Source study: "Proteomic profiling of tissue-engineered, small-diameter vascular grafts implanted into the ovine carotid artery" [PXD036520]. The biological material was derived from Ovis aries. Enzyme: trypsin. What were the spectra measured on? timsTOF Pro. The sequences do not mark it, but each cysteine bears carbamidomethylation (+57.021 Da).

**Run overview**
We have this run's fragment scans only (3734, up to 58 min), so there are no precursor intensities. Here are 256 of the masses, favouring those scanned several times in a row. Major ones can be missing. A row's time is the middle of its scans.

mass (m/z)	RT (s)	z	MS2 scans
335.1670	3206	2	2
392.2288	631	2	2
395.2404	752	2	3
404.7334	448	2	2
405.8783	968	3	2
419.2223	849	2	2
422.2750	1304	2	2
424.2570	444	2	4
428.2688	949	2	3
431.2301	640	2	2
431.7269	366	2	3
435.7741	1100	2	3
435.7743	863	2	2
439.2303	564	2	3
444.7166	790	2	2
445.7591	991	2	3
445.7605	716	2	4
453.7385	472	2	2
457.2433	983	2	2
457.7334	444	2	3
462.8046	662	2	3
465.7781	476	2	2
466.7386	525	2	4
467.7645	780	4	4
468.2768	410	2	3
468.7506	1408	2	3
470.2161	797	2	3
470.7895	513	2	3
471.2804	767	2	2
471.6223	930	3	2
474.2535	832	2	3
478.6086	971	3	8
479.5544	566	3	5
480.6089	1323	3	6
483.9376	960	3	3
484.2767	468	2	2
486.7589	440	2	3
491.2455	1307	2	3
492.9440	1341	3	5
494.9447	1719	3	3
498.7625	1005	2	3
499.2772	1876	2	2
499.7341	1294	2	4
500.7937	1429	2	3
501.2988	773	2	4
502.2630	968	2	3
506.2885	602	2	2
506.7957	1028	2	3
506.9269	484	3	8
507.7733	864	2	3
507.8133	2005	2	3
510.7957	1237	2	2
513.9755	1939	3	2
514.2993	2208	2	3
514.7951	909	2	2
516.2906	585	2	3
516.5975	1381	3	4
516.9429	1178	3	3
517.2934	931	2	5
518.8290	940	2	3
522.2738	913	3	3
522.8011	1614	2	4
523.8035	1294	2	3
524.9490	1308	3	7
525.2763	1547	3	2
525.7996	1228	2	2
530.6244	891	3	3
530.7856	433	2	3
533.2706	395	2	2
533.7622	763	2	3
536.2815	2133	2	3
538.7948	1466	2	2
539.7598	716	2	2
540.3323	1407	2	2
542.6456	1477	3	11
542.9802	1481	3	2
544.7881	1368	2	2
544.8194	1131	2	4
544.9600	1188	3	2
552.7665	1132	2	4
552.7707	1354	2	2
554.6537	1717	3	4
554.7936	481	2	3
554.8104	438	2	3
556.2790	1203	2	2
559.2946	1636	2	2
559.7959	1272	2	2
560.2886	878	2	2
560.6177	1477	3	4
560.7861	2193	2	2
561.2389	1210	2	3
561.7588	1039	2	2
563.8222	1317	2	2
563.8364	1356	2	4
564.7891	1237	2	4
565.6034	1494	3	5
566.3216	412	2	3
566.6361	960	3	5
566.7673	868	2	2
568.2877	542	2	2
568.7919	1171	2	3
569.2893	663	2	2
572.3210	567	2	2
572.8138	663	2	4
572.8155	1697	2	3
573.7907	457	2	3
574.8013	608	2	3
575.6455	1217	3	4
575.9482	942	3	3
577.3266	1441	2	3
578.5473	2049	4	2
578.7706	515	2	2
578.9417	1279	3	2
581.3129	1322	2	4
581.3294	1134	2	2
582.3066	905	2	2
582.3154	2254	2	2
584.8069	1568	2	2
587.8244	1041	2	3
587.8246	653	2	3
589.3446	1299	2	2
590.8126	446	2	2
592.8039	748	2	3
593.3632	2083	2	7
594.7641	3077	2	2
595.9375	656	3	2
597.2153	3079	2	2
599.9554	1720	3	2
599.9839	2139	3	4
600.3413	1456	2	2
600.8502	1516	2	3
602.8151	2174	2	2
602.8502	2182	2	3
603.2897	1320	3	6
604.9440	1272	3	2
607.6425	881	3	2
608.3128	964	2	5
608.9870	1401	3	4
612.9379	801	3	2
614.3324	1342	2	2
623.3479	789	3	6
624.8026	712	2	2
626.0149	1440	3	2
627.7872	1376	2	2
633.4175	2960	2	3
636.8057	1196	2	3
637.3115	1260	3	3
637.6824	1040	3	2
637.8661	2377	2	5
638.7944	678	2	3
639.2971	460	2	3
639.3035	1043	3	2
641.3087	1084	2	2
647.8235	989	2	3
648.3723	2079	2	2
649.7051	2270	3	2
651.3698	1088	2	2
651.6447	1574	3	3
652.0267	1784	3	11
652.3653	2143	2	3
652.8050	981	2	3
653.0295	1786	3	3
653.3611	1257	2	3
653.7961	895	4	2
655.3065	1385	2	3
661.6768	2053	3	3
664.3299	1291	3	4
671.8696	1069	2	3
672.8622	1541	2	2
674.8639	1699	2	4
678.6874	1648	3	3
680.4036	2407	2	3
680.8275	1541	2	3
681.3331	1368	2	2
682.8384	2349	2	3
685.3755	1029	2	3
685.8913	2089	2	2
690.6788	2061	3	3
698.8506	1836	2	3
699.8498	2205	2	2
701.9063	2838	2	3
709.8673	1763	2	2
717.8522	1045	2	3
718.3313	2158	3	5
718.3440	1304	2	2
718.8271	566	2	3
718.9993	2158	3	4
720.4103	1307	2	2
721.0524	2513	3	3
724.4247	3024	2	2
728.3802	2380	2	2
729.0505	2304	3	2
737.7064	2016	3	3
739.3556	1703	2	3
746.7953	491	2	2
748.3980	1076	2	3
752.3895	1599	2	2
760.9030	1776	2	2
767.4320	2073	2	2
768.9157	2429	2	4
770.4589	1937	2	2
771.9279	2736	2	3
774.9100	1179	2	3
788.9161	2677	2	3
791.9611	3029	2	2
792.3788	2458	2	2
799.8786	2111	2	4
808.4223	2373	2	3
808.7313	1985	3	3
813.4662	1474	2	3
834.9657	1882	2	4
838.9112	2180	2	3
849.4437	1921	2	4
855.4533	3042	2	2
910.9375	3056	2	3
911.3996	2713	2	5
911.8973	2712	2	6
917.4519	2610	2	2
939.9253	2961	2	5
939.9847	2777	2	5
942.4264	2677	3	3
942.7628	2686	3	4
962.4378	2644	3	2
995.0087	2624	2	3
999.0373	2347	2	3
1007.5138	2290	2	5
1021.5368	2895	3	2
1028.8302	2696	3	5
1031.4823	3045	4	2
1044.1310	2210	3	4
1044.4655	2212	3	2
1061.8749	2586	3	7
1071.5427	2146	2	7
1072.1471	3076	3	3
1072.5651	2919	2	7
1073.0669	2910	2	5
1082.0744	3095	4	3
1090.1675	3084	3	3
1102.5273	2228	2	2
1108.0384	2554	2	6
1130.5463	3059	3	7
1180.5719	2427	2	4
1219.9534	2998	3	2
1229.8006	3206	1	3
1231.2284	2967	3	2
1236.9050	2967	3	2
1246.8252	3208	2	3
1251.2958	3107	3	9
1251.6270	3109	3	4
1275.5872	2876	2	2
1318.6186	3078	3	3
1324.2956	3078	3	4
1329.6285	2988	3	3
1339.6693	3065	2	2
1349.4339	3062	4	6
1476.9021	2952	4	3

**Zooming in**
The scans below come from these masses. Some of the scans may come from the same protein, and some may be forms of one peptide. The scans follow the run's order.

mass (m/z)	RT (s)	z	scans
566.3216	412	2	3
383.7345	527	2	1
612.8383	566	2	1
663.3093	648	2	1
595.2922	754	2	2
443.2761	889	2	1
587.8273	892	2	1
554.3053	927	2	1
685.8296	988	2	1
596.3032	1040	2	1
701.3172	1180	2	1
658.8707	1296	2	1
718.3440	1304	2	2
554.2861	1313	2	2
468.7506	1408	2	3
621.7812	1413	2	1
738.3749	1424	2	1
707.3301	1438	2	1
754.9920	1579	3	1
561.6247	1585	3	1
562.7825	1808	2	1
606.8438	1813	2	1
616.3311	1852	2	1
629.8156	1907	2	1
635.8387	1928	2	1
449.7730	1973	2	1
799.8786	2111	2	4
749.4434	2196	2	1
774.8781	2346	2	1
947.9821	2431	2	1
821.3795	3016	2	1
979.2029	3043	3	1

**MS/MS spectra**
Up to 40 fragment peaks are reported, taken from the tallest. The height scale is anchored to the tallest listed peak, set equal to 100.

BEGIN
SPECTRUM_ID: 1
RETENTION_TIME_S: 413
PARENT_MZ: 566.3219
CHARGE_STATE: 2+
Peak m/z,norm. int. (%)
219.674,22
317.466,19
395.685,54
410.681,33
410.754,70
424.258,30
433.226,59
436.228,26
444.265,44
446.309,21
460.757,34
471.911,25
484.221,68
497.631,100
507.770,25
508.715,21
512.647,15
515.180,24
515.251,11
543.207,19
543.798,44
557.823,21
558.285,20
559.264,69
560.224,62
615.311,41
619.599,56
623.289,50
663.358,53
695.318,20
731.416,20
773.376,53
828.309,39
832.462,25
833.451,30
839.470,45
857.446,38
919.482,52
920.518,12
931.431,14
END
Leading candidate: unknown

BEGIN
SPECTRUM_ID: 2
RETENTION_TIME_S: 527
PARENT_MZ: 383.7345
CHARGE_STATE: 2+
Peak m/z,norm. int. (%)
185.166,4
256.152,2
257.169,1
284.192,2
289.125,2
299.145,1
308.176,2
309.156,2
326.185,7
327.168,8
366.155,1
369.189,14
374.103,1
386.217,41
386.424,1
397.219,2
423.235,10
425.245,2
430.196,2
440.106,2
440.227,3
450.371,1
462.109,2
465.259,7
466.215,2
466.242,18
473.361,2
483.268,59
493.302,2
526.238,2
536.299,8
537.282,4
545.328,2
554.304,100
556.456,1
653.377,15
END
Leading candidate: IVAPPGGR
Assignment confidence: 98%
Identified fragments: a2 at 185.17; b3 at 284.19; internal PPGG at 309.16; y4-NH3 at 369.19; y4 at 386.22; y5-NH3 at 466.24; y5 at 483.27; y6-NH3 at 537.28; y6 at 554.30; y7 at 653.38

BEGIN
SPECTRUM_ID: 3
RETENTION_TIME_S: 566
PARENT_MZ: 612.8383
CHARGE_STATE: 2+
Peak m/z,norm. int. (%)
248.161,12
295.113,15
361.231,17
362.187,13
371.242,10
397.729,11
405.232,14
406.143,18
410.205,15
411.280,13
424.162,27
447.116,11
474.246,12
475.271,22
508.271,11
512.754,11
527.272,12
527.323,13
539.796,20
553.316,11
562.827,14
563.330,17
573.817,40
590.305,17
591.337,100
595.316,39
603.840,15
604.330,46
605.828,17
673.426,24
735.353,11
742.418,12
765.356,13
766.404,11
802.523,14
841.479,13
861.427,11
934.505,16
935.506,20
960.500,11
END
Leading candidate: [Carbamyl]-GHGEKVAAALTK
Assignment confidence: 85%
Identified fragments: y2 at 248.16; b3 at 295.11; b4-H2O at 406.14; b4 at 424.16; b11++ at 539.80; y11++ at 562.83; y11++ isotope at 563.33; prec-H2O++ at 603.84; prec-NH3++ at 604.33; y7 at 673.43; b10-NH3 at 960.50

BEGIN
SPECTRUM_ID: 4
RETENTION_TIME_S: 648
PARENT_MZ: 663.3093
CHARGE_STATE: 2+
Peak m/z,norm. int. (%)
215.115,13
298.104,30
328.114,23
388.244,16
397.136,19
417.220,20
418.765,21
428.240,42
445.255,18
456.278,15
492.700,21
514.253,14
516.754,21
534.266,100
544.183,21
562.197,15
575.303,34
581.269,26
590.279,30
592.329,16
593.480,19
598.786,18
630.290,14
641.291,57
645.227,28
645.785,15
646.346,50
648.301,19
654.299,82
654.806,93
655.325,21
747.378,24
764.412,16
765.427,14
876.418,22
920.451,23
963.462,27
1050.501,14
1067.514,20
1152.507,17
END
Leading candidate: [Acetyl]-SESSETAFGGRR
Assignment confidence: 99%
Identified fragments: b3-H2O at 328.11; y3 at 388.24; y4-NH3 at 428.24; y4 at 445.26; y10++ at 534.27; b5-H2O at 544.18; b5 at 562.20; y5-NH3 at 575.30; y11-NH3++ at 590.28; y5 at 592.33; y11++ at 598.79; b6-H2O at 645.23; y6-NH3 at 646.35; prec-H2O++ at 654.30; prec-NH3++ at 654.81; y7-NH3 at 747.38; y7 at 764.41; y8-NH3 at 876.42; y9-NH3 at 963.46; y10-NH3 at 1050.50; y10 at 1067.51

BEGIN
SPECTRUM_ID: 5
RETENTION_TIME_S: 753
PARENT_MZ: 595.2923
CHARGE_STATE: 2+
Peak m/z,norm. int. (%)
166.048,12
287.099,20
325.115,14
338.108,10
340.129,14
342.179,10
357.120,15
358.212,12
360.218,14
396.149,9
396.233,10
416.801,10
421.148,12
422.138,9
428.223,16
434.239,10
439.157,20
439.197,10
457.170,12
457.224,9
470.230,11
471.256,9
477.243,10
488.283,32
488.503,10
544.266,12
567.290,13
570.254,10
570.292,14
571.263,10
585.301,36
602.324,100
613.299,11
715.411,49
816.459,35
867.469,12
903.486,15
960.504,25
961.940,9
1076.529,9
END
Leading candidate: [Carbamyl]-ADGSTINQNVK
Assignment confidence: 90%
Identified fragments: b3 at 287.10; internal QNV at 342.18; y6++ at 358.21; y3 at 360.22; b5-H2O at 457.17; y4-NH3 at 471.26; y4 at 488.28; b6-H2O at 570.25; y5-NH3 at 585.30; y5 at 602.32; y6 at 715.41; y7 at 816.46; y8 at 903.49; y9 at 960.50

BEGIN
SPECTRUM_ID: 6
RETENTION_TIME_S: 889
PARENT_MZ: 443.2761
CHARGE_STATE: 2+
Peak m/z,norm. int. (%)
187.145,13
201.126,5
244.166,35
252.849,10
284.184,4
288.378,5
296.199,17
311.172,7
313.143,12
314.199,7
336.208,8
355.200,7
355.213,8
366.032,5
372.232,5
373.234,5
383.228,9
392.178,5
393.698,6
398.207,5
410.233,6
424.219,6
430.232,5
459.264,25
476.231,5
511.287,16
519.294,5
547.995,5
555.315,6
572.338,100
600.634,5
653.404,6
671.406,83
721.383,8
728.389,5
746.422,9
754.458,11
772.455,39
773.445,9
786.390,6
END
Leading candidate: ISLLMPVL
Assignment confidence: 75%
Identified fragments: b2 at 201.13; b3-H2O at 296.20; y4 at 459.26; y5 at 572.34; b7 at 754.46; y7 at 772.46

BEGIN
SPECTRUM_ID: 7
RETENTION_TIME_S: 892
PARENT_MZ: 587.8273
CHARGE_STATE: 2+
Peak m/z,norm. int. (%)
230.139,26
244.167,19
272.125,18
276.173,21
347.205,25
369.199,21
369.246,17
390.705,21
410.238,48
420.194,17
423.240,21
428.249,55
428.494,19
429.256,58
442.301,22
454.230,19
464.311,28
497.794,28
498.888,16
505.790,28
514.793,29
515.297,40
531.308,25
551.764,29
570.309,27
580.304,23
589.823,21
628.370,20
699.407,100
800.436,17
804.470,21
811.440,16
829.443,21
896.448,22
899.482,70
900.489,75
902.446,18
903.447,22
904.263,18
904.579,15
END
Leading candidate: FKAEASLPSPK
Assignment confidence: 99%
Identified fragments: y2 at 244.17; internal AEA at 272.13; b2 at 276.17; b3 at 347.21; y4-H2O at 410.24; y4 at 428.25; y6 at 628.37; y7 at 699.41; y9 at 899.48; y9 isotope at 900.49

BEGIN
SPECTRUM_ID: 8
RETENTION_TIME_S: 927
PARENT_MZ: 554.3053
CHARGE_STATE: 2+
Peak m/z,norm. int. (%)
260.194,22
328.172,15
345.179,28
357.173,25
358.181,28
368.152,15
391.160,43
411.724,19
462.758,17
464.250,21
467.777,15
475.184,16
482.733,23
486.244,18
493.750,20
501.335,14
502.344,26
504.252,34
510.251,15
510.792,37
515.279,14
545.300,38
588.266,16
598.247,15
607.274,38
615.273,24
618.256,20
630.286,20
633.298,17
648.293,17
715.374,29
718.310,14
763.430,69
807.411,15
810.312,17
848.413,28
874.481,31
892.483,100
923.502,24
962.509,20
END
Leading candidate: SKEFDQIIK
Assignment confidence: 99%
Identified fragments: y2 at 260.19; b3 at 345.18; internal FDQ at 391.16; y4 at 501.34; y8++ at 510.79; prec-H2O++ at 545.30; b5 at 607.27; b6-NH3 at 718.31; y6 at 763.43; b7 at 848.41; y7-H2O at 874.48; y7 at 892.48

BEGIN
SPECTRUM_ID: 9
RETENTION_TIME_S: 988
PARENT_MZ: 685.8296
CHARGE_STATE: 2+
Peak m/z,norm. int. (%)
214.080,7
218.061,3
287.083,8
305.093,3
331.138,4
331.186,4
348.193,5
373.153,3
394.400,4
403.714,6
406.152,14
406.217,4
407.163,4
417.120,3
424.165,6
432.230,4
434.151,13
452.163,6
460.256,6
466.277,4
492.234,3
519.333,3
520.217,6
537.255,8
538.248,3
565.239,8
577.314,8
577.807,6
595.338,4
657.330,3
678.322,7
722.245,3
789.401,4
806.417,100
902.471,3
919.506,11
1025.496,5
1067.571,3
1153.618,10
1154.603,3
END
Leading candidate: GCSFLPDQYRK
Assignment confidence: 99%
Identified fragments: b2 at 218.06; b3-H2O at 287.08; b3 at 305.09; internal SFL at 348.19; y6++ at 403.71; a4 at 424.17; b4-H2O at 434.15; b4 at 452.16; y7++ at 460.26; y3 at 466.28; a5 at 537.26; b5 at 565.24; y9++ at 577.31; y10++ at 657.33; y6-NH3 at 789.40; y6 at 806.42; y7-NH3 at 902.47; y7 at 919.51; y9 at 1153.62

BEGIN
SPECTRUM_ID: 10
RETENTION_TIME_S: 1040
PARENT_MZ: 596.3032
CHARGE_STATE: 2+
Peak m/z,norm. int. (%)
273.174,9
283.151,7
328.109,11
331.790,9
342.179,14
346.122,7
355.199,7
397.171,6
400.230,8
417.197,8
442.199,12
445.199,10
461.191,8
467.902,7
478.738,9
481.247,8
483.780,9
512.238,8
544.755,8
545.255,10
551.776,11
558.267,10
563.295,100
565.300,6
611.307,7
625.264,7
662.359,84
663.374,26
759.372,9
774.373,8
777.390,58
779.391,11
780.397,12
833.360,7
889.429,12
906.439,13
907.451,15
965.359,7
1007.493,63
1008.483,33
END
Leading candidate: ALTEDVYQPR
Assignment confidence: 99%
Identified fragments: y3 at 400.23; y7-NH3++ at 445.20; b5-H2O at 512.24; y9-H2O++ at 551.78; y4 at 563.30; b6-H2O at 611.31; y5 at 662.36; y6-H2O at 759.37; b7-H2O at 774.37; y6 at 777.39; y7 at 906.44; y8 at 1007.49

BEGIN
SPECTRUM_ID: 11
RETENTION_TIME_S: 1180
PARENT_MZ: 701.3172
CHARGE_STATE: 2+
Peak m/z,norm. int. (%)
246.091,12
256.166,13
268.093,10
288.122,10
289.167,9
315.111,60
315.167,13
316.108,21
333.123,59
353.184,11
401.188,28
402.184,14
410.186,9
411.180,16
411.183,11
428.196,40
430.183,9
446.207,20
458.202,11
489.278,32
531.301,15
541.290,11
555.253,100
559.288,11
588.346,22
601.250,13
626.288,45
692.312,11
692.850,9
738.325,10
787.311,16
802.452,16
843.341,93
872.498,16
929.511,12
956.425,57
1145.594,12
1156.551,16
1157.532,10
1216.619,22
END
Leading candidate: MNSLLGCAPSQHS
Assignment confidence: 99%
Identified fragments: b2 at 246.09; b3-H2O at 315.11; internal NSL at 315.17; b3 at 333.12; internal LGCA at 402.18; b4-H2O at 428.20; b4 at 446.21; y4 at 458.20; y5 at 555.25; b5 at 559.29; y6 at 626.29; prec-H2O++ at 692.31; y8 at 843.34; y9 at 956.43; y11 at 1156.55
Probably mixed in: AIADTGANVVVTGGR (2+, m/z 700.88): b3 at 256.17; y5 at 489.28; y6 at 588.35; y9 at 872.50; y10 at 929.51; y12 at 1145.59

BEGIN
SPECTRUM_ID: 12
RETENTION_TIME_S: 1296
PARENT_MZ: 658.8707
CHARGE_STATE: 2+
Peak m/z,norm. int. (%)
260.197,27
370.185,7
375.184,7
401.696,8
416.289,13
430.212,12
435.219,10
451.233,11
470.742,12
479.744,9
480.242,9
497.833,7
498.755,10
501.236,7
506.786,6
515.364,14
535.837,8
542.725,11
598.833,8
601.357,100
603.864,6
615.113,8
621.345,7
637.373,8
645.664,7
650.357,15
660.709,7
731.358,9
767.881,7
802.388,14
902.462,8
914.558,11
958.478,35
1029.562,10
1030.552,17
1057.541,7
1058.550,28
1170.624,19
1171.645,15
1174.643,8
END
Leading candidate: DMRQTVAVGVIK
Assignment confidence: 99%
Identified fragments: y2 at 260.20; a3 at 375.18; b7++ at 401.70; y4 at 416.29; b8++ at 451.23; b9-H2O++ at 470.74; b9++ at 479.74; b9++ isotope at 480.24; y5 at 515.36; y10++ at 535.84; y11++ at 601.36; prec-NH3++ at 650.36; b6 at 731.36; b7 at 802.39; y9 at 914.56; b9 at 958.48; b10 at 1057.54; b11 at 1170.62

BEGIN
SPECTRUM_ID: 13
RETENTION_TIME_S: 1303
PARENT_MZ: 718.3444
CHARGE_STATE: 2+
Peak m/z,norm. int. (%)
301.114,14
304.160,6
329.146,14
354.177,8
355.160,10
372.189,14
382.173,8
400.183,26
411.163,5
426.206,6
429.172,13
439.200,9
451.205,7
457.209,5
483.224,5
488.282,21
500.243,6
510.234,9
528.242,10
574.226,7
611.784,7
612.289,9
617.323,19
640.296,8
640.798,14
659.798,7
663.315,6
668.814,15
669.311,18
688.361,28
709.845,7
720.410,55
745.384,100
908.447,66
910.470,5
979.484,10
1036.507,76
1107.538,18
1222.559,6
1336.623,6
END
Leading candidate: VGGN[Deamidated]AGAYGAEALER
Assignment confidence: 98%
Identified fragments: internal GGN[Deamidated]A at 301.11; y2 at 304.16; b4 at 329.15; a5 at 372.19; b5-H2O at 382.17; b5 at 400.18; b6-H2O at 439.20; b6 at 457.21; y4 at 488.28; a7 at 500.24; b7-H2O at 510.23; b7 at 528.24; y12++ at 611.78; y12++ isotope at 612.29; y5 at 617.32; y13++ at 640.30; y14-H2O++ at 659.80; y14++ at 668.81; y14++ isotope at 669.31; y6 at 688.36; prec-NH3++ at 709.85; y7 at 745.38; y8 at 908.45; y9 at 979.48; y10 at 1036.51; y11 at 1107.54; y12 at 1222.56; y14 at 1336.62

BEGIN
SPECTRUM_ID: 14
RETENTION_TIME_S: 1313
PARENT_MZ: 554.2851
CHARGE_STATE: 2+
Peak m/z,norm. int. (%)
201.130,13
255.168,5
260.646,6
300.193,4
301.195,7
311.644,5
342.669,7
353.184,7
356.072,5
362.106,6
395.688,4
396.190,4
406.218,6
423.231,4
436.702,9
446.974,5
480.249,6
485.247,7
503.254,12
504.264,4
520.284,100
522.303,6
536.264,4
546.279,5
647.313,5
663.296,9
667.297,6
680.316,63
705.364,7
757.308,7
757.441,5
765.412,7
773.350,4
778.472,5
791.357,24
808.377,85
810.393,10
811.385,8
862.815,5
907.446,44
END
Leading candidate: SLVQCPFTR
Assignment confidence: 99%
Identified fragments: y4++ at 260.65; b3 at 300.19; y6-H2O++ at 395.69; y3 at 423.23; y4-NH3 at 503.25; y4 at 520.28; y5-NH3 at 663.30; y5 at 680.32; y6-NH3 at 791.36; y6 at 808.38; y7 at 907.45

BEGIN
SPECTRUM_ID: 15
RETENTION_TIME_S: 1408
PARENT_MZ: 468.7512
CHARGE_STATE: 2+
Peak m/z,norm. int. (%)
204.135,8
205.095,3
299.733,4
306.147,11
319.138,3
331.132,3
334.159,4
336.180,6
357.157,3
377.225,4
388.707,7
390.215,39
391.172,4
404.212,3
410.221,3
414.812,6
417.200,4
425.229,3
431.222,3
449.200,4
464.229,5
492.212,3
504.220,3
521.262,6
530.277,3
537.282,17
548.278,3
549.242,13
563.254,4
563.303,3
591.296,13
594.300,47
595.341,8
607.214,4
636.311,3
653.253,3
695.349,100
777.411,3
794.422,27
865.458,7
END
Leading candidate: AAVTGFWGK
Assignment confidence: 99%
Identified fragments: y2 at 204.14; internal TGF at 306.15; y7-H2O++ at 388.71; y3 at 390.22; y4 at 537.28; y5 at 594.30; y6 at 695.35; y7 at 794.42; y8 at 865.46

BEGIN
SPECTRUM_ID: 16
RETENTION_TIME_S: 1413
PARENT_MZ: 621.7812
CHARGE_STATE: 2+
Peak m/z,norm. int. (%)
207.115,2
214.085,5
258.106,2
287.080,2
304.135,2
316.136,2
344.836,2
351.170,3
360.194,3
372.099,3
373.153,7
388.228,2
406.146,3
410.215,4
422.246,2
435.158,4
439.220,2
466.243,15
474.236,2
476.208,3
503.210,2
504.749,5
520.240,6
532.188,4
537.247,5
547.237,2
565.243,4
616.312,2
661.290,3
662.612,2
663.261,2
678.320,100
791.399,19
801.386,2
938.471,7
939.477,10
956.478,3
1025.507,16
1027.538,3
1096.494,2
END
Against scan 9, this peptide measures about 128.10 Da lighter. Shared peaks include that scan's b5. Moved by the same mass: scan 9's y6 to 678.32 (y5 here), y7 to 791.40 (y6 here), y9 to 1025.51 (y8 here).
Leading candidate: GCSFLPDQYR
Assignment confidence: 99%
Identified fragments: b3-H2O at 287.08; y3 at 466.24; y8-NH3++ at 504.75; a5 at 537.25; b5-H2O at 547.24; b5 at 565.24; y5-NH3 at 661.29; y5 at 678.32; y6 at 791.40; y7 at 938.47; y8 at 1025.51

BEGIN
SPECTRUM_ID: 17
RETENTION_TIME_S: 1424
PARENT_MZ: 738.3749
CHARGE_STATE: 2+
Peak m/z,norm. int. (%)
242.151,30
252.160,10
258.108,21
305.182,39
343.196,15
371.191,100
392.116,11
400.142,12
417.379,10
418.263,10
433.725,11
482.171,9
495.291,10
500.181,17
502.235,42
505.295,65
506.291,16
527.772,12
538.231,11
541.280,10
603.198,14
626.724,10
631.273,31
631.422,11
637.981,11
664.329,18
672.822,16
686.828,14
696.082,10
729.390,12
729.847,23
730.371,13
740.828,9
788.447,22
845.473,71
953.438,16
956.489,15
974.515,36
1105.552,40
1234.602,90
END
Leading candidate: LQEMEGPSVSITGK
Assignment confidence: 99%
Identified fragments: b2 at 242.15; internal QE at 258.11; y3 at 305.18; a3 at 343.20; b3 at 371.19; y4 at 418.26; b4 at 502.24; y5 at 505.30; b5 at 631.27; y13-H2O++ at 672.82; prec-NH3++ at 729.85; y8 at 788.45; y9 at 845.47; b9-H2O at 953.44; y10-H2O at 956.49; y10 at 974.52; y11 at 1105.55; y12 at 1234.60

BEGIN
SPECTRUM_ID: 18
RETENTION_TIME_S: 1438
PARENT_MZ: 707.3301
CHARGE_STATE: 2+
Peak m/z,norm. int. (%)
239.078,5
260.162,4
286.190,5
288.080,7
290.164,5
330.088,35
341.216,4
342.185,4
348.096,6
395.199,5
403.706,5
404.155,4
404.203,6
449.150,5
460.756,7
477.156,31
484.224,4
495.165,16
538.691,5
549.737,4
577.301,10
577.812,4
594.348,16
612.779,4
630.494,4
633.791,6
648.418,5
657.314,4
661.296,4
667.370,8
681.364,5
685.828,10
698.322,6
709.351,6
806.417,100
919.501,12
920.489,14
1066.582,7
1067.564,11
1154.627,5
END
Relative to scan 9, this peptide measures about 43.00 Da heavier. Shared peaks include that scan's y6, y6++, y7, y9++ and y10++. Moved by the same mass: scan 9's b3 to 348.10, b4 to 495.17.
Leading candidate: [Carbamyl]-GCSFLPDQYRK
Assignment confidence: 90%
Identified fragments: y2-NH3 at 286.19; b3-H2O at 330.09; b3 at 348.10; y6-NH3++ at 395.20; y6++ at 403.71; b4-H2O at 477.16; b4 at 495.17; y9++ at 577.30; y10++ at 657.31; prec-H2O++ at 698.32; y5 at 709.35; y6 at 806.42; y7 at 919.50; y8 at 1066.58

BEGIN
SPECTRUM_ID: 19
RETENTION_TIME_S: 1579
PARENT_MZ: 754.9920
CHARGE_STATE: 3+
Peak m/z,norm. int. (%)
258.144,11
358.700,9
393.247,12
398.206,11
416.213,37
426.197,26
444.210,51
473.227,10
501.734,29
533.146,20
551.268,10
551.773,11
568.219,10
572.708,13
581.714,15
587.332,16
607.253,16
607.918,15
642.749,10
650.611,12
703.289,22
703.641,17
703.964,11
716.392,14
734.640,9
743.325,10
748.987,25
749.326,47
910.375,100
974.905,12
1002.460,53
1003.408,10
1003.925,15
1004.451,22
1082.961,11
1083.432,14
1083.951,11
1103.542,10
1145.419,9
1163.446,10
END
Leading candidate: VGTGEPCCDWVGDDGAGHFVK
Assignment confidence: 90%
Identified fragments: b3 at 258.14; y3 at 393.25; a5 at 416.21; b5-H2O at 426.20; b5 at 444.21; y9++ at 473.23; y10++ at 501.73; internal PCCD at 533.15; y11++ at 551.27; y11++ isotope at 551.77; y5 at 587.33; prec-H2O+++ at 748.99; prec-H2O+++ isotope at 749.33; y16++ at 910.38; y17++ at 974.91; y10 at 1002.46; y18++ at 1003.41

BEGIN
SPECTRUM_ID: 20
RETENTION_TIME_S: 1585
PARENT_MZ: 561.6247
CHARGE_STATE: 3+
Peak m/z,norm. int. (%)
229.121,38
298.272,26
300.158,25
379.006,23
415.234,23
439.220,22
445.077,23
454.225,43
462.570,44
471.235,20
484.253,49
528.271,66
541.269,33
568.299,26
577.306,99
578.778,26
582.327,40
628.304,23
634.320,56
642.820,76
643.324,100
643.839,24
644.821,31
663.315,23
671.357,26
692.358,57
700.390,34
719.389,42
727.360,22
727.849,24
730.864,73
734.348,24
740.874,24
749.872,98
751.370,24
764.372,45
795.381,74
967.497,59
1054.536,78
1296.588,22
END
Leading candidate: ALDVMVSTFHKYSGK
Assignment confidence: 99%
Identified fragments: internal LD at 229.12; b3 at 300.16; y4 at 454.23; y8++ at 484.25; y10-H2O++ at 568.30; y10++ at 577.31; y5 at 582.33; y11-NH3++ at 634.32; y11++ at 642.82; y11++ isotope at 643.32; y12++ at 692.36; y6 at 719.39; y13-H2O++ at 740.87; y13++ at 749.87; y8 at 967.50; y9 at 1054.54

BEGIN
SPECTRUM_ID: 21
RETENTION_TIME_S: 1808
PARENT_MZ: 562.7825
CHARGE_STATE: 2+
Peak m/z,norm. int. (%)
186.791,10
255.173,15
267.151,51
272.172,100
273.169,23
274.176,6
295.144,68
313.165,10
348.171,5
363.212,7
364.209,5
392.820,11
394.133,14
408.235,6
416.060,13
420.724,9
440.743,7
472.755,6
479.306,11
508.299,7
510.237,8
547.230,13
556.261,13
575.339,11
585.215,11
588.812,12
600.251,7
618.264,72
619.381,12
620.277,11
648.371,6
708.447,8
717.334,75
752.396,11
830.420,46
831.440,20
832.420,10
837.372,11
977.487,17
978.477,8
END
Leading candidate: FFIVACDPR
Assignment confidence: 99%
Identified fragments: a2 at 267.15; y2 at 272.17; b2 at 295.14; y4 at 547.23; y5-H2O at 600.25; y5 at 618.26; y6 at 717.33; y7 at 830.42; y8 at 977.49

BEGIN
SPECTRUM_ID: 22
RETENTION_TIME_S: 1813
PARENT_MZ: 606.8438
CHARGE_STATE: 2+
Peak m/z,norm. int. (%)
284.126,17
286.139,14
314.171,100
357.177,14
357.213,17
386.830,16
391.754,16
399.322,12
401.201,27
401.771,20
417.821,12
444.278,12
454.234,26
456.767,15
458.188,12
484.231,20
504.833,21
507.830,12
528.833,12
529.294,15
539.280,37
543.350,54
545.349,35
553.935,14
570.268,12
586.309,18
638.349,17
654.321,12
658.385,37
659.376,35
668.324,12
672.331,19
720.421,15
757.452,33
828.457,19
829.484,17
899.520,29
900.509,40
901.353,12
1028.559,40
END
Leading candidate: AIEAAVDVSLPK
Assignment confidence: 99%
Identified fragments: internal AVD at 286.14; b3 at 314.17; internal AAVD at 357.18; internal VDVS at 401.20; y4 at 444.28; y5 at 543.35; y6 at 658.39; y7 at 757.45; y9 at 899.52; y10 at 1028.56

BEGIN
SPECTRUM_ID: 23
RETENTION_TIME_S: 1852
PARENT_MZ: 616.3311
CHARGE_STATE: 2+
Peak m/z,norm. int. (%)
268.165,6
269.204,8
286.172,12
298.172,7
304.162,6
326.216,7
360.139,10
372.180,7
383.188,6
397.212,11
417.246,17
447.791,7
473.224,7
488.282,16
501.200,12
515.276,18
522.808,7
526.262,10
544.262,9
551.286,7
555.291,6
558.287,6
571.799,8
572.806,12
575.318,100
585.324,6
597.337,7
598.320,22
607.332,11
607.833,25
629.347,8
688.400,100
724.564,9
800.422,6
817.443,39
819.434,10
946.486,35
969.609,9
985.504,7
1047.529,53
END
Leading candidate: ALTEELSALER
Assignment confidence: 99%
Identified fragments: b3-H2O at 268.17; y2 at 304.16; internal TEE at 360.14; internal EEL at 372.18; b4-H2O at 397.21; y3 at 417.25; internal LTEE at 473.22; y4 at 488.28; b5 at 544.26; y5-NH3 at 558.29; y5 at 575.32; prec-H2O++ at 607.33; y6 at 688.40; y7-NH3 at 800.42; y7 at 817.44; y8 at 946.49; y9 at 1047.53

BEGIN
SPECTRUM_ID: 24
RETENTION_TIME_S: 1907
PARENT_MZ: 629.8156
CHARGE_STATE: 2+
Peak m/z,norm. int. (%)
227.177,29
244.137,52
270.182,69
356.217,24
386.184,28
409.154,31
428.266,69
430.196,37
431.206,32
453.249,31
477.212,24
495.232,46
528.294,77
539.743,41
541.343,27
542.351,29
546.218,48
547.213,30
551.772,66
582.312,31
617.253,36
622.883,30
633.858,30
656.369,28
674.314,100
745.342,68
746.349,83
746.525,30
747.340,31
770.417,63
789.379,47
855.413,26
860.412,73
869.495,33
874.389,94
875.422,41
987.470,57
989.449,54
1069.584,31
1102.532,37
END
Leading candidate: [Carbamyl]-LLEACTFHKP
Assignment confidence: 85%
Identified fragments: b2 at 270.18; y6-H2O++ at 386.18; internal CTF at 409.15; y8++ at 495.23; y4 at 528.29; internal CTFH at 546.22; y9++ at 551.77; y6 at 789.38; y7 at 860.41; y8 at 989.45; y9 at 1102.53

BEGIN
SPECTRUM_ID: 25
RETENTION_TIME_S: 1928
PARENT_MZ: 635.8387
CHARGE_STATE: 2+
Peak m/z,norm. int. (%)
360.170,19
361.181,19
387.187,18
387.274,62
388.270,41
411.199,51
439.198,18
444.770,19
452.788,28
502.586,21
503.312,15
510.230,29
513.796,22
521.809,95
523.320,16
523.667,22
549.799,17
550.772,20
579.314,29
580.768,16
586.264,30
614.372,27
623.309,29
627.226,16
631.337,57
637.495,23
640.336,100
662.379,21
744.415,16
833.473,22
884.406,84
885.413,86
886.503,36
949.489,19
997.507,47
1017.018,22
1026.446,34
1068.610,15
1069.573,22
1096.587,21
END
Leading candidate: [Acetyl]-ADRAALEDLVR
Assignment confidence: 99%
Identified fragments: y3 at 387.27; b4-NH3 at 439.20; b5-NH3 at 510.23; y9++ at 521.81; y10++ at 579.31; b6-NH3 at 623.31; y5 at 631.34; b6 at 640.34; y6 at 744.42; b8 at 884.41; b8 isotope at 885.41; y8 at 886.50; b9 at 997.51

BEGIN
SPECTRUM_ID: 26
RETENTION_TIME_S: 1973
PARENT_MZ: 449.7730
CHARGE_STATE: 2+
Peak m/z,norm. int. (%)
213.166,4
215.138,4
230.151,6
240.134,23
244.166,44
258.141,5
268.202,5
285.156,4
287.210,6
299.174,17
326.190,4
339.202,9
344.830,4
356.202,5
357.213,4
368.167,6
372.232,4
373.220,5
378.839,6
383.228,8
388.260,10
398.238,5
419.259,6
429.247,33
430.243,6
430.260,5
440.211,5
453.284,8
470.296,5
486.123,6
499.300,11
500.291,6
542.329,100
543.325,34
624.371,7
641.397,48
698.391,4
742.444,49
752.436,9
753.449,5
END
Leading candidate: KEVQAVPK
Assignment confidence: 30%
Identified fragments: a2 at 230.15; b2-H2O at 240.13; y2 at 244.17; b2 at 258.14; b3-H2O at 339.20; b3 at 357.21; internal VQAV at 398.24; y5 at 542.33; y6-NH3 at 624.37; y6 at 641.40; b7 at 752.44

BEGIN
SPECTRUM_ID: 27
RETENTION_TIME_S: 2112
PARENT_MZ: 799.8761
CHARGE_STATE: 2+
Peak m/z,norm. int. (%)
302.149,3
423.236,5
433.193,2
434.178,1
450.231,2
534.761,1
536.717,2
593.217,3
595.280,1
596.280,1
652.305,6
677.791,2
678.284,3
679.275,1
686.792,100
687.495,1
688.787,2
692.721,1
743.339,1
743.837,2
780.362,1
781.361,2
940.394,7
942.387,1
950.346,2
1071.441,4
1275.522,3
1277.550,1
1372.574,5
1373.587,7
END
Leading candidate: IIPGFMCQGGDFTR
Assignment confidence: 99%
Identified fragments: internal PGF at 302.15; y3 at 423.24; internal PGFM at 433.19; y5 at 595.28; y6 at 652.31; y12-H2O++ at 677.79; y12-NH3++ at 678.28; y12++ at 686.79; y13++ at 743.34; y13++ isotope at 743.84; y7 at 780.36; y8 at 940.39; y9 at 1071.44; y11 at 1275.52; y12 at 1372.57; y12 isotope at 1373.59

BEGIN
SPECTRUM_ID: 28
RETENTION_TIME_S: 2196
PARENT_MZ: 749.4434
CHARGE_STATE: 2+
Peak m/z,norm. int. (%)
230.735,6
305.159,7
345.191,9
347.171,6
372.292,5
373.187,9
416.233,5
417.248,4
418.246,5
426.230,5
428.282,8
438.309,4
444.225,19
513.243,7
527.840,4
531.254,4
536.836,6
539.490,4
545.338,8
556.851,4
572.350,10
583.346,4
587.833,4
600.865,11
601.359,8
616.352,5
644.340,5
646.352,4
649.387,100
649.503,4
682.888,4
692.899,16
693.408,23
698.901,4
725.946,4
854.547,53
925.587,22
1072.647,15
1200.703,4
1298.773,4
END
Leading candidate: ISPGAFAPLVKLER
Assignment confidence: 99%
Identified fragments: internal GAFA at 347.17; internal PGAF at 373.19; y3 at 417.25; b5 at 426.23; internal PLVK at 438.31; internal PGAFA at 444.23; y9++ at 536.84; y4 at 545.34; y10++ at 572.35; y11++ at 600.87; b7 at 644.34; y12++ at 649.39; y13++ at 692.90; y7 at 854.55; y8 at 925.59; y9 at 1072.65; y11 at 1200.70

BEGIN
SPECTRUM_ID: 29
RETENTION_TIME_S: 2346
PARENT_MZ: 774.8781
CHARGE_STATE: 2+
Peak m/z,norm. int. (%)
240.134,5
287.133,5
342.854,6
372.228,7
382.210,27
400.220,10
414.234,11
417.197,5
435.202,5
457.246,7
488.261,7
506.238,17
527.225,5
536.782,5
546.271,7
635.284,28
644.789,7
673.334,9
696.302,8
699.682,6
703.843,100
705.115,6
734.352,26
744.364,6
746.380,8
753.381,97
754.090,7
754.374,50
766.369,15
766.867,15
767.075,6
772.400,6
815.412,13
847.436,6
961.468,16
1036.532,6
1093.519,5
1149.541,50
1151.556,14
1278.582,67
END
Leading candidate: [Carbamyl]-VKEGMNIVEAMER
Assignment confidence: 85%
Identified fragments: y2-NH3 at 287.13; a3 at 372.23; b3-H2O at 382.21; b3 at 400.22; y3 at 435.20; b4 at 457.25; y4 at 506.24; y5 at 635.28; y12++ at 703.84; y6 at 734.35; prec-NH3++ at 766.37; prec-NH3++ isotope at 766.87; b7 at 815.41; y7 at 847.44; y10 at 1149.54; y11 at 1278.58

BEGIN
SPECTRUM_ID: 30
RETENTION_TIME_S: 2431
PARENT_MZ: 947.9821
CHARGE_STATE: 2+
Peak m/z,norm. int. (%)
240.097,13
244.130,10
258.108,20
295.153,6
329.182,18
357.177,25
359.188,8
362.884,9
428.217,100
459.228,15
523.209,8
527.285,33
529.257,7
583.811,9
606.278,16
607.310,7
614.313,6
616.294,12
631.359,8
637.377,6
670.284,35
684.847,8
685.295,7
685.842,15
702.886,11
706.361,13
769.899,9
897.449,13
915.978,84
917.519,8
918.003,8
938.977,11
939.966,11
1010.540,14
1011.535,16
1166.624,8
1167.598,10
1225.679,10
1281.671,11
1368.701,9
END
Leading candidate: [Acetyl]-ASGVAVSDGVIKVFNDM[Oxidation]K
Assignment confidence: 99%
Identified fragments: b3-H2O at 240.10; internal SGV at 244.13; b3 at 258.11; a4 at 329.18; b4 at 357.18; b5 at 428.22; y4 at 523.21; b6 at 527.29; y10++ at 583.81; b7 at 614.31; y5 at 670.28; y12++ at 684.85; y14++ at 769.90; y7 at 897.45; prec-CH4SO++ at 915.98; prec-H2O++ at 938.98; y8 at 1010.54; y8 isotope at 1011.54; y10 at 1166.62; b13 at 1225.68; y11 at 1281.67; y12 at 1368.70

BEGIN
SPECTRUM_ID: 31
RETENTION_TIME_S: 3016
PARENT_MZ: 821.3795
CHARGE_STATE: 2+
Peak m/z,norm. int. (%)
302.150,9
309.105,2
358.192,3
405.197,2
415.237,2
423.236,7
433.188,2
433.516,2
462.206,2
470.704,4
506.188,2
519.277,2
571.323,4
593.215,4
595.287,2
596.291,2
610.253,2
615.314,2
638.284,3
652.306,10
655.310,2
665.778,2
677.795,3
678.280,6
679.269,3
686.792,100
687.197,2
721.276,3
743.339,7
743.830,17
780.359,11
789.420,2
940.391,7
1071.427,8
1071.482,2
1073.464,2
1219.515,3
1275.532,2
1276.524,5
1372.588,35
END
Relative to scan 27, this peptide measures about 43.01 Da heavier. Shared peaks include that scan's y6, y7, y8, y9, y11, y12, y12++ and y13++.
Leading candidate: [Carbamyl]-IIPGFMCQGGDFTR
Assignment confidence: 85%
Identified fragments: internal PGF at 302.15; internal IPGF at 415.24; y3 at 423.24; internal PGFM at 433.19; y8++ at 470.70; b5 at 571.32; y5 at 595.29; y6 at 652.31; y12-H2O++ at 677.80; y12-NH3++ at 678.28; y12++ at 686.79; internal PGFMCQ at 721.28; y13++ at 743.34; y7 at 780.36; y8 at 940.39; y9 at 1071.43; b11 at 1219.52; y11 at 1275.53; y12 at 1372.59

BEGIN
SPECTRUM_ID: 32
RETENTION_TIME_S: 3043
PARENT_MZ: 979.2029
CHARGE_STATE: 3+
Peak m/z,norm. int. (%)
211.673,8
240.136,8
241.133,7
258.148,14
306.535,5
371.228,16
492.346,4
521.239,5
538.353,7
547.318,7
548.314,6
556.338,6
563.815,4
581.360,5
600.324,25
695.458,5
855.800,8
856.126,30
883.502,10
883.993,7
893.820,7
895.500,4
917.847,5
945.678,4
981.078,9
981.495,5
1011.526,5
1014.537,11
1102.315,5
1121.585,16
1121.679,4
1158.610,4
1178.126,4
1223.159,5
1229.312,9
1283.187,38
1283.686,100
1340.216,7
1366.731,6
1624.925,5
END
Leading candidate: [Carbamyl]-TIIPLISQCTPKVELPQDQLATLTGR
Assignment confidence: 35%
Identified fragments: b2-H2O at 240.14; b2 at 258.15; b3 at 371.23; y5 at 547.32; b5 at 581.36; y11++ at 600.32; y23+++ at 855.80; y16++ at 883.50; y20++ at 1121.59; y21++ at 1178.13; y23++ at 1283.19; y23++ isotope at 1283.69

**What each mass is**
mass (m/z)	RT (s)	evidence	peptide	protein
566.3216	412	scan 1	unknown	-
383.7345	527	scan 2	IVAPPGGR	DPYSL2
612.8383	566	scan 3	[Carbamyl]-GHGEKVAAALTK	Hemoglobin subunit alpha-1/2 (P68240) (or a close relative)
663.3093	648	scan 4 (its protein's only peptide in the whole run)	[Acetyl]-SESSETAFGGRR	Coagulation factor XIII A chain (A0A835ZX10) (rests on one peptide)
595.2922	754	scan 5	[Carbamyl]-ADGSTINQNVK	Ig-like domain-containing protein (A0A836CU14)
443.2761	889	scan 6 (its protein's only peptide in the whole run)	ISLLMPVL (uncertain)	Olfactory receptor (A0A836ABR8), if the peptide is right (rests on one peptide)
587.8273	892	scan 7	FKAEASLPSPK	AHNAK
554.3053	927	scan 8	SKEFDQIIK	Fumarate hydratase, mitochondrial (C5IWV1)
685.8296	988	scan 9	GCSFLPDQYRK	Prosaposin (A0A835ZK16)
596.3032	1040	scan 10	ALTEDVYQPR	Alpha-2-macroglobulin (A0A836D4P6)
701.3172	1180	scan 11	MNSLLGCAPSQHS	HPX
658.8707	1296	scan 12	DMRQTVAVGVIK	Eukaryotic translation elongation factor 1 alpha 1 (A0AC11EC21)
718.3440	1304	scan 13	VGGN[Deamidated]AGAYGAEALER	Hemoglobin subunit alpha-1/2 (P68240) (or a close relative)
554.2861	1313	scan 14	SLVQCPFTR	ENPP1
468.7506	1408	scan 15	AAVTGFWGK	HBB (or a close relative)
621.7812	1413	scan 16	GCSFLPDQYR	Prosaposin (A0A835ZK16)
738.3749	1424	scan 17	LQEMEGPSVSITGK	a variant or close relative of COL14A1
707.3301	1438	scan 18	[Carbamyl]-GCSFLPDQYRK	Prosaposin (A0A835ZK16)
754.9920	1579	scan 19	VGTGEPCCDWVGDDGAGHFVK	PGD
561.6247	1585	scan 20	ALDVMVSTFHKYSGK	Protein S100 (A0A6P3DZN7)
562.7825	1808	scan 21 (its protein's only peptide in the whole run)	FFIVACDPR	Ribonuclease A-domain domain-containing protein (A0A836AE58) (rests on one peptide)
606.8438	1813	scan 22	AIEAAVDVSLPK	PDZ domain-containing protein (A0A835ZS56)
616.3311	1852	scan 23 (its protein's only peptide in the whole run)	ALTEELSALER	Estradiol 17-beta-dehydrogenase 11 (A0A6P3EAJ9) (rests on one peptide)
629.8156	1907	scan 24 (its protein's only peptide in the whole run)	[Carbamyl]-LLEACTFHKP	Transferrin (A0AC11C3B4) (rests on one peptide)
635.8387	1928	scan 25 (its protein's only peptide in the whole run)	[Acetyl]-ADRAALEDLVR	Dead end protein homolog 1 (A0A836D5S2) (rests on one peptide)
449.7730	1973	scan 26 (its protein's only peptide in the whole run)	KEVQAVPK (only a guess)	Adenomatous polyposis coli protein 2 (A0A836D5N9), if the peptide is right (rests on one peptide)
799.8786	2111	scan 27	IIPGFMCQGGDFTR	PPIA
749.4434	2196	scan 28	ISPGAFAPLVKLER	DCN
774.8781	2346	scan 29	[Carbamyl]-VKEGMNIVEAMER	PPIA
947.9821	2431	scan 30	[Acetyl]-ASGVAVSDGVIKVFNDM[Oxidation]K	CFL1
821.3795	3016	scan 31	[Carbamyl]-IIPGFMCQGGDFTR	PPIA
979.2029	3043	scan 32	[Carbamyl]-TIIPLISQCTPKVELPQDQLATLTGR (only a guess)	Malate dehydrogenase (A0A6P3EED1), if the peptide is right

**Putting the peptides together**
- Scans 3 and 13: 2 peptides of Hemoglobin subunit alpha-1/2 (P68240). These scans cover residues 18-32 and 58-69 of its 142 residues.
- Scans 9, 16 and 18: 2 peptides of Prosaposin (JEQ12_012959, A0A835ZK16). These scans cover residues 440-450 of its 525 residues.
- Scans 27, 29 and 31: 2 peptides of Peptidylprolyl isomerase A (PPIA, A0AC11ASR1). These scans cover residues 56-69 and 132-144 of its 164 residues.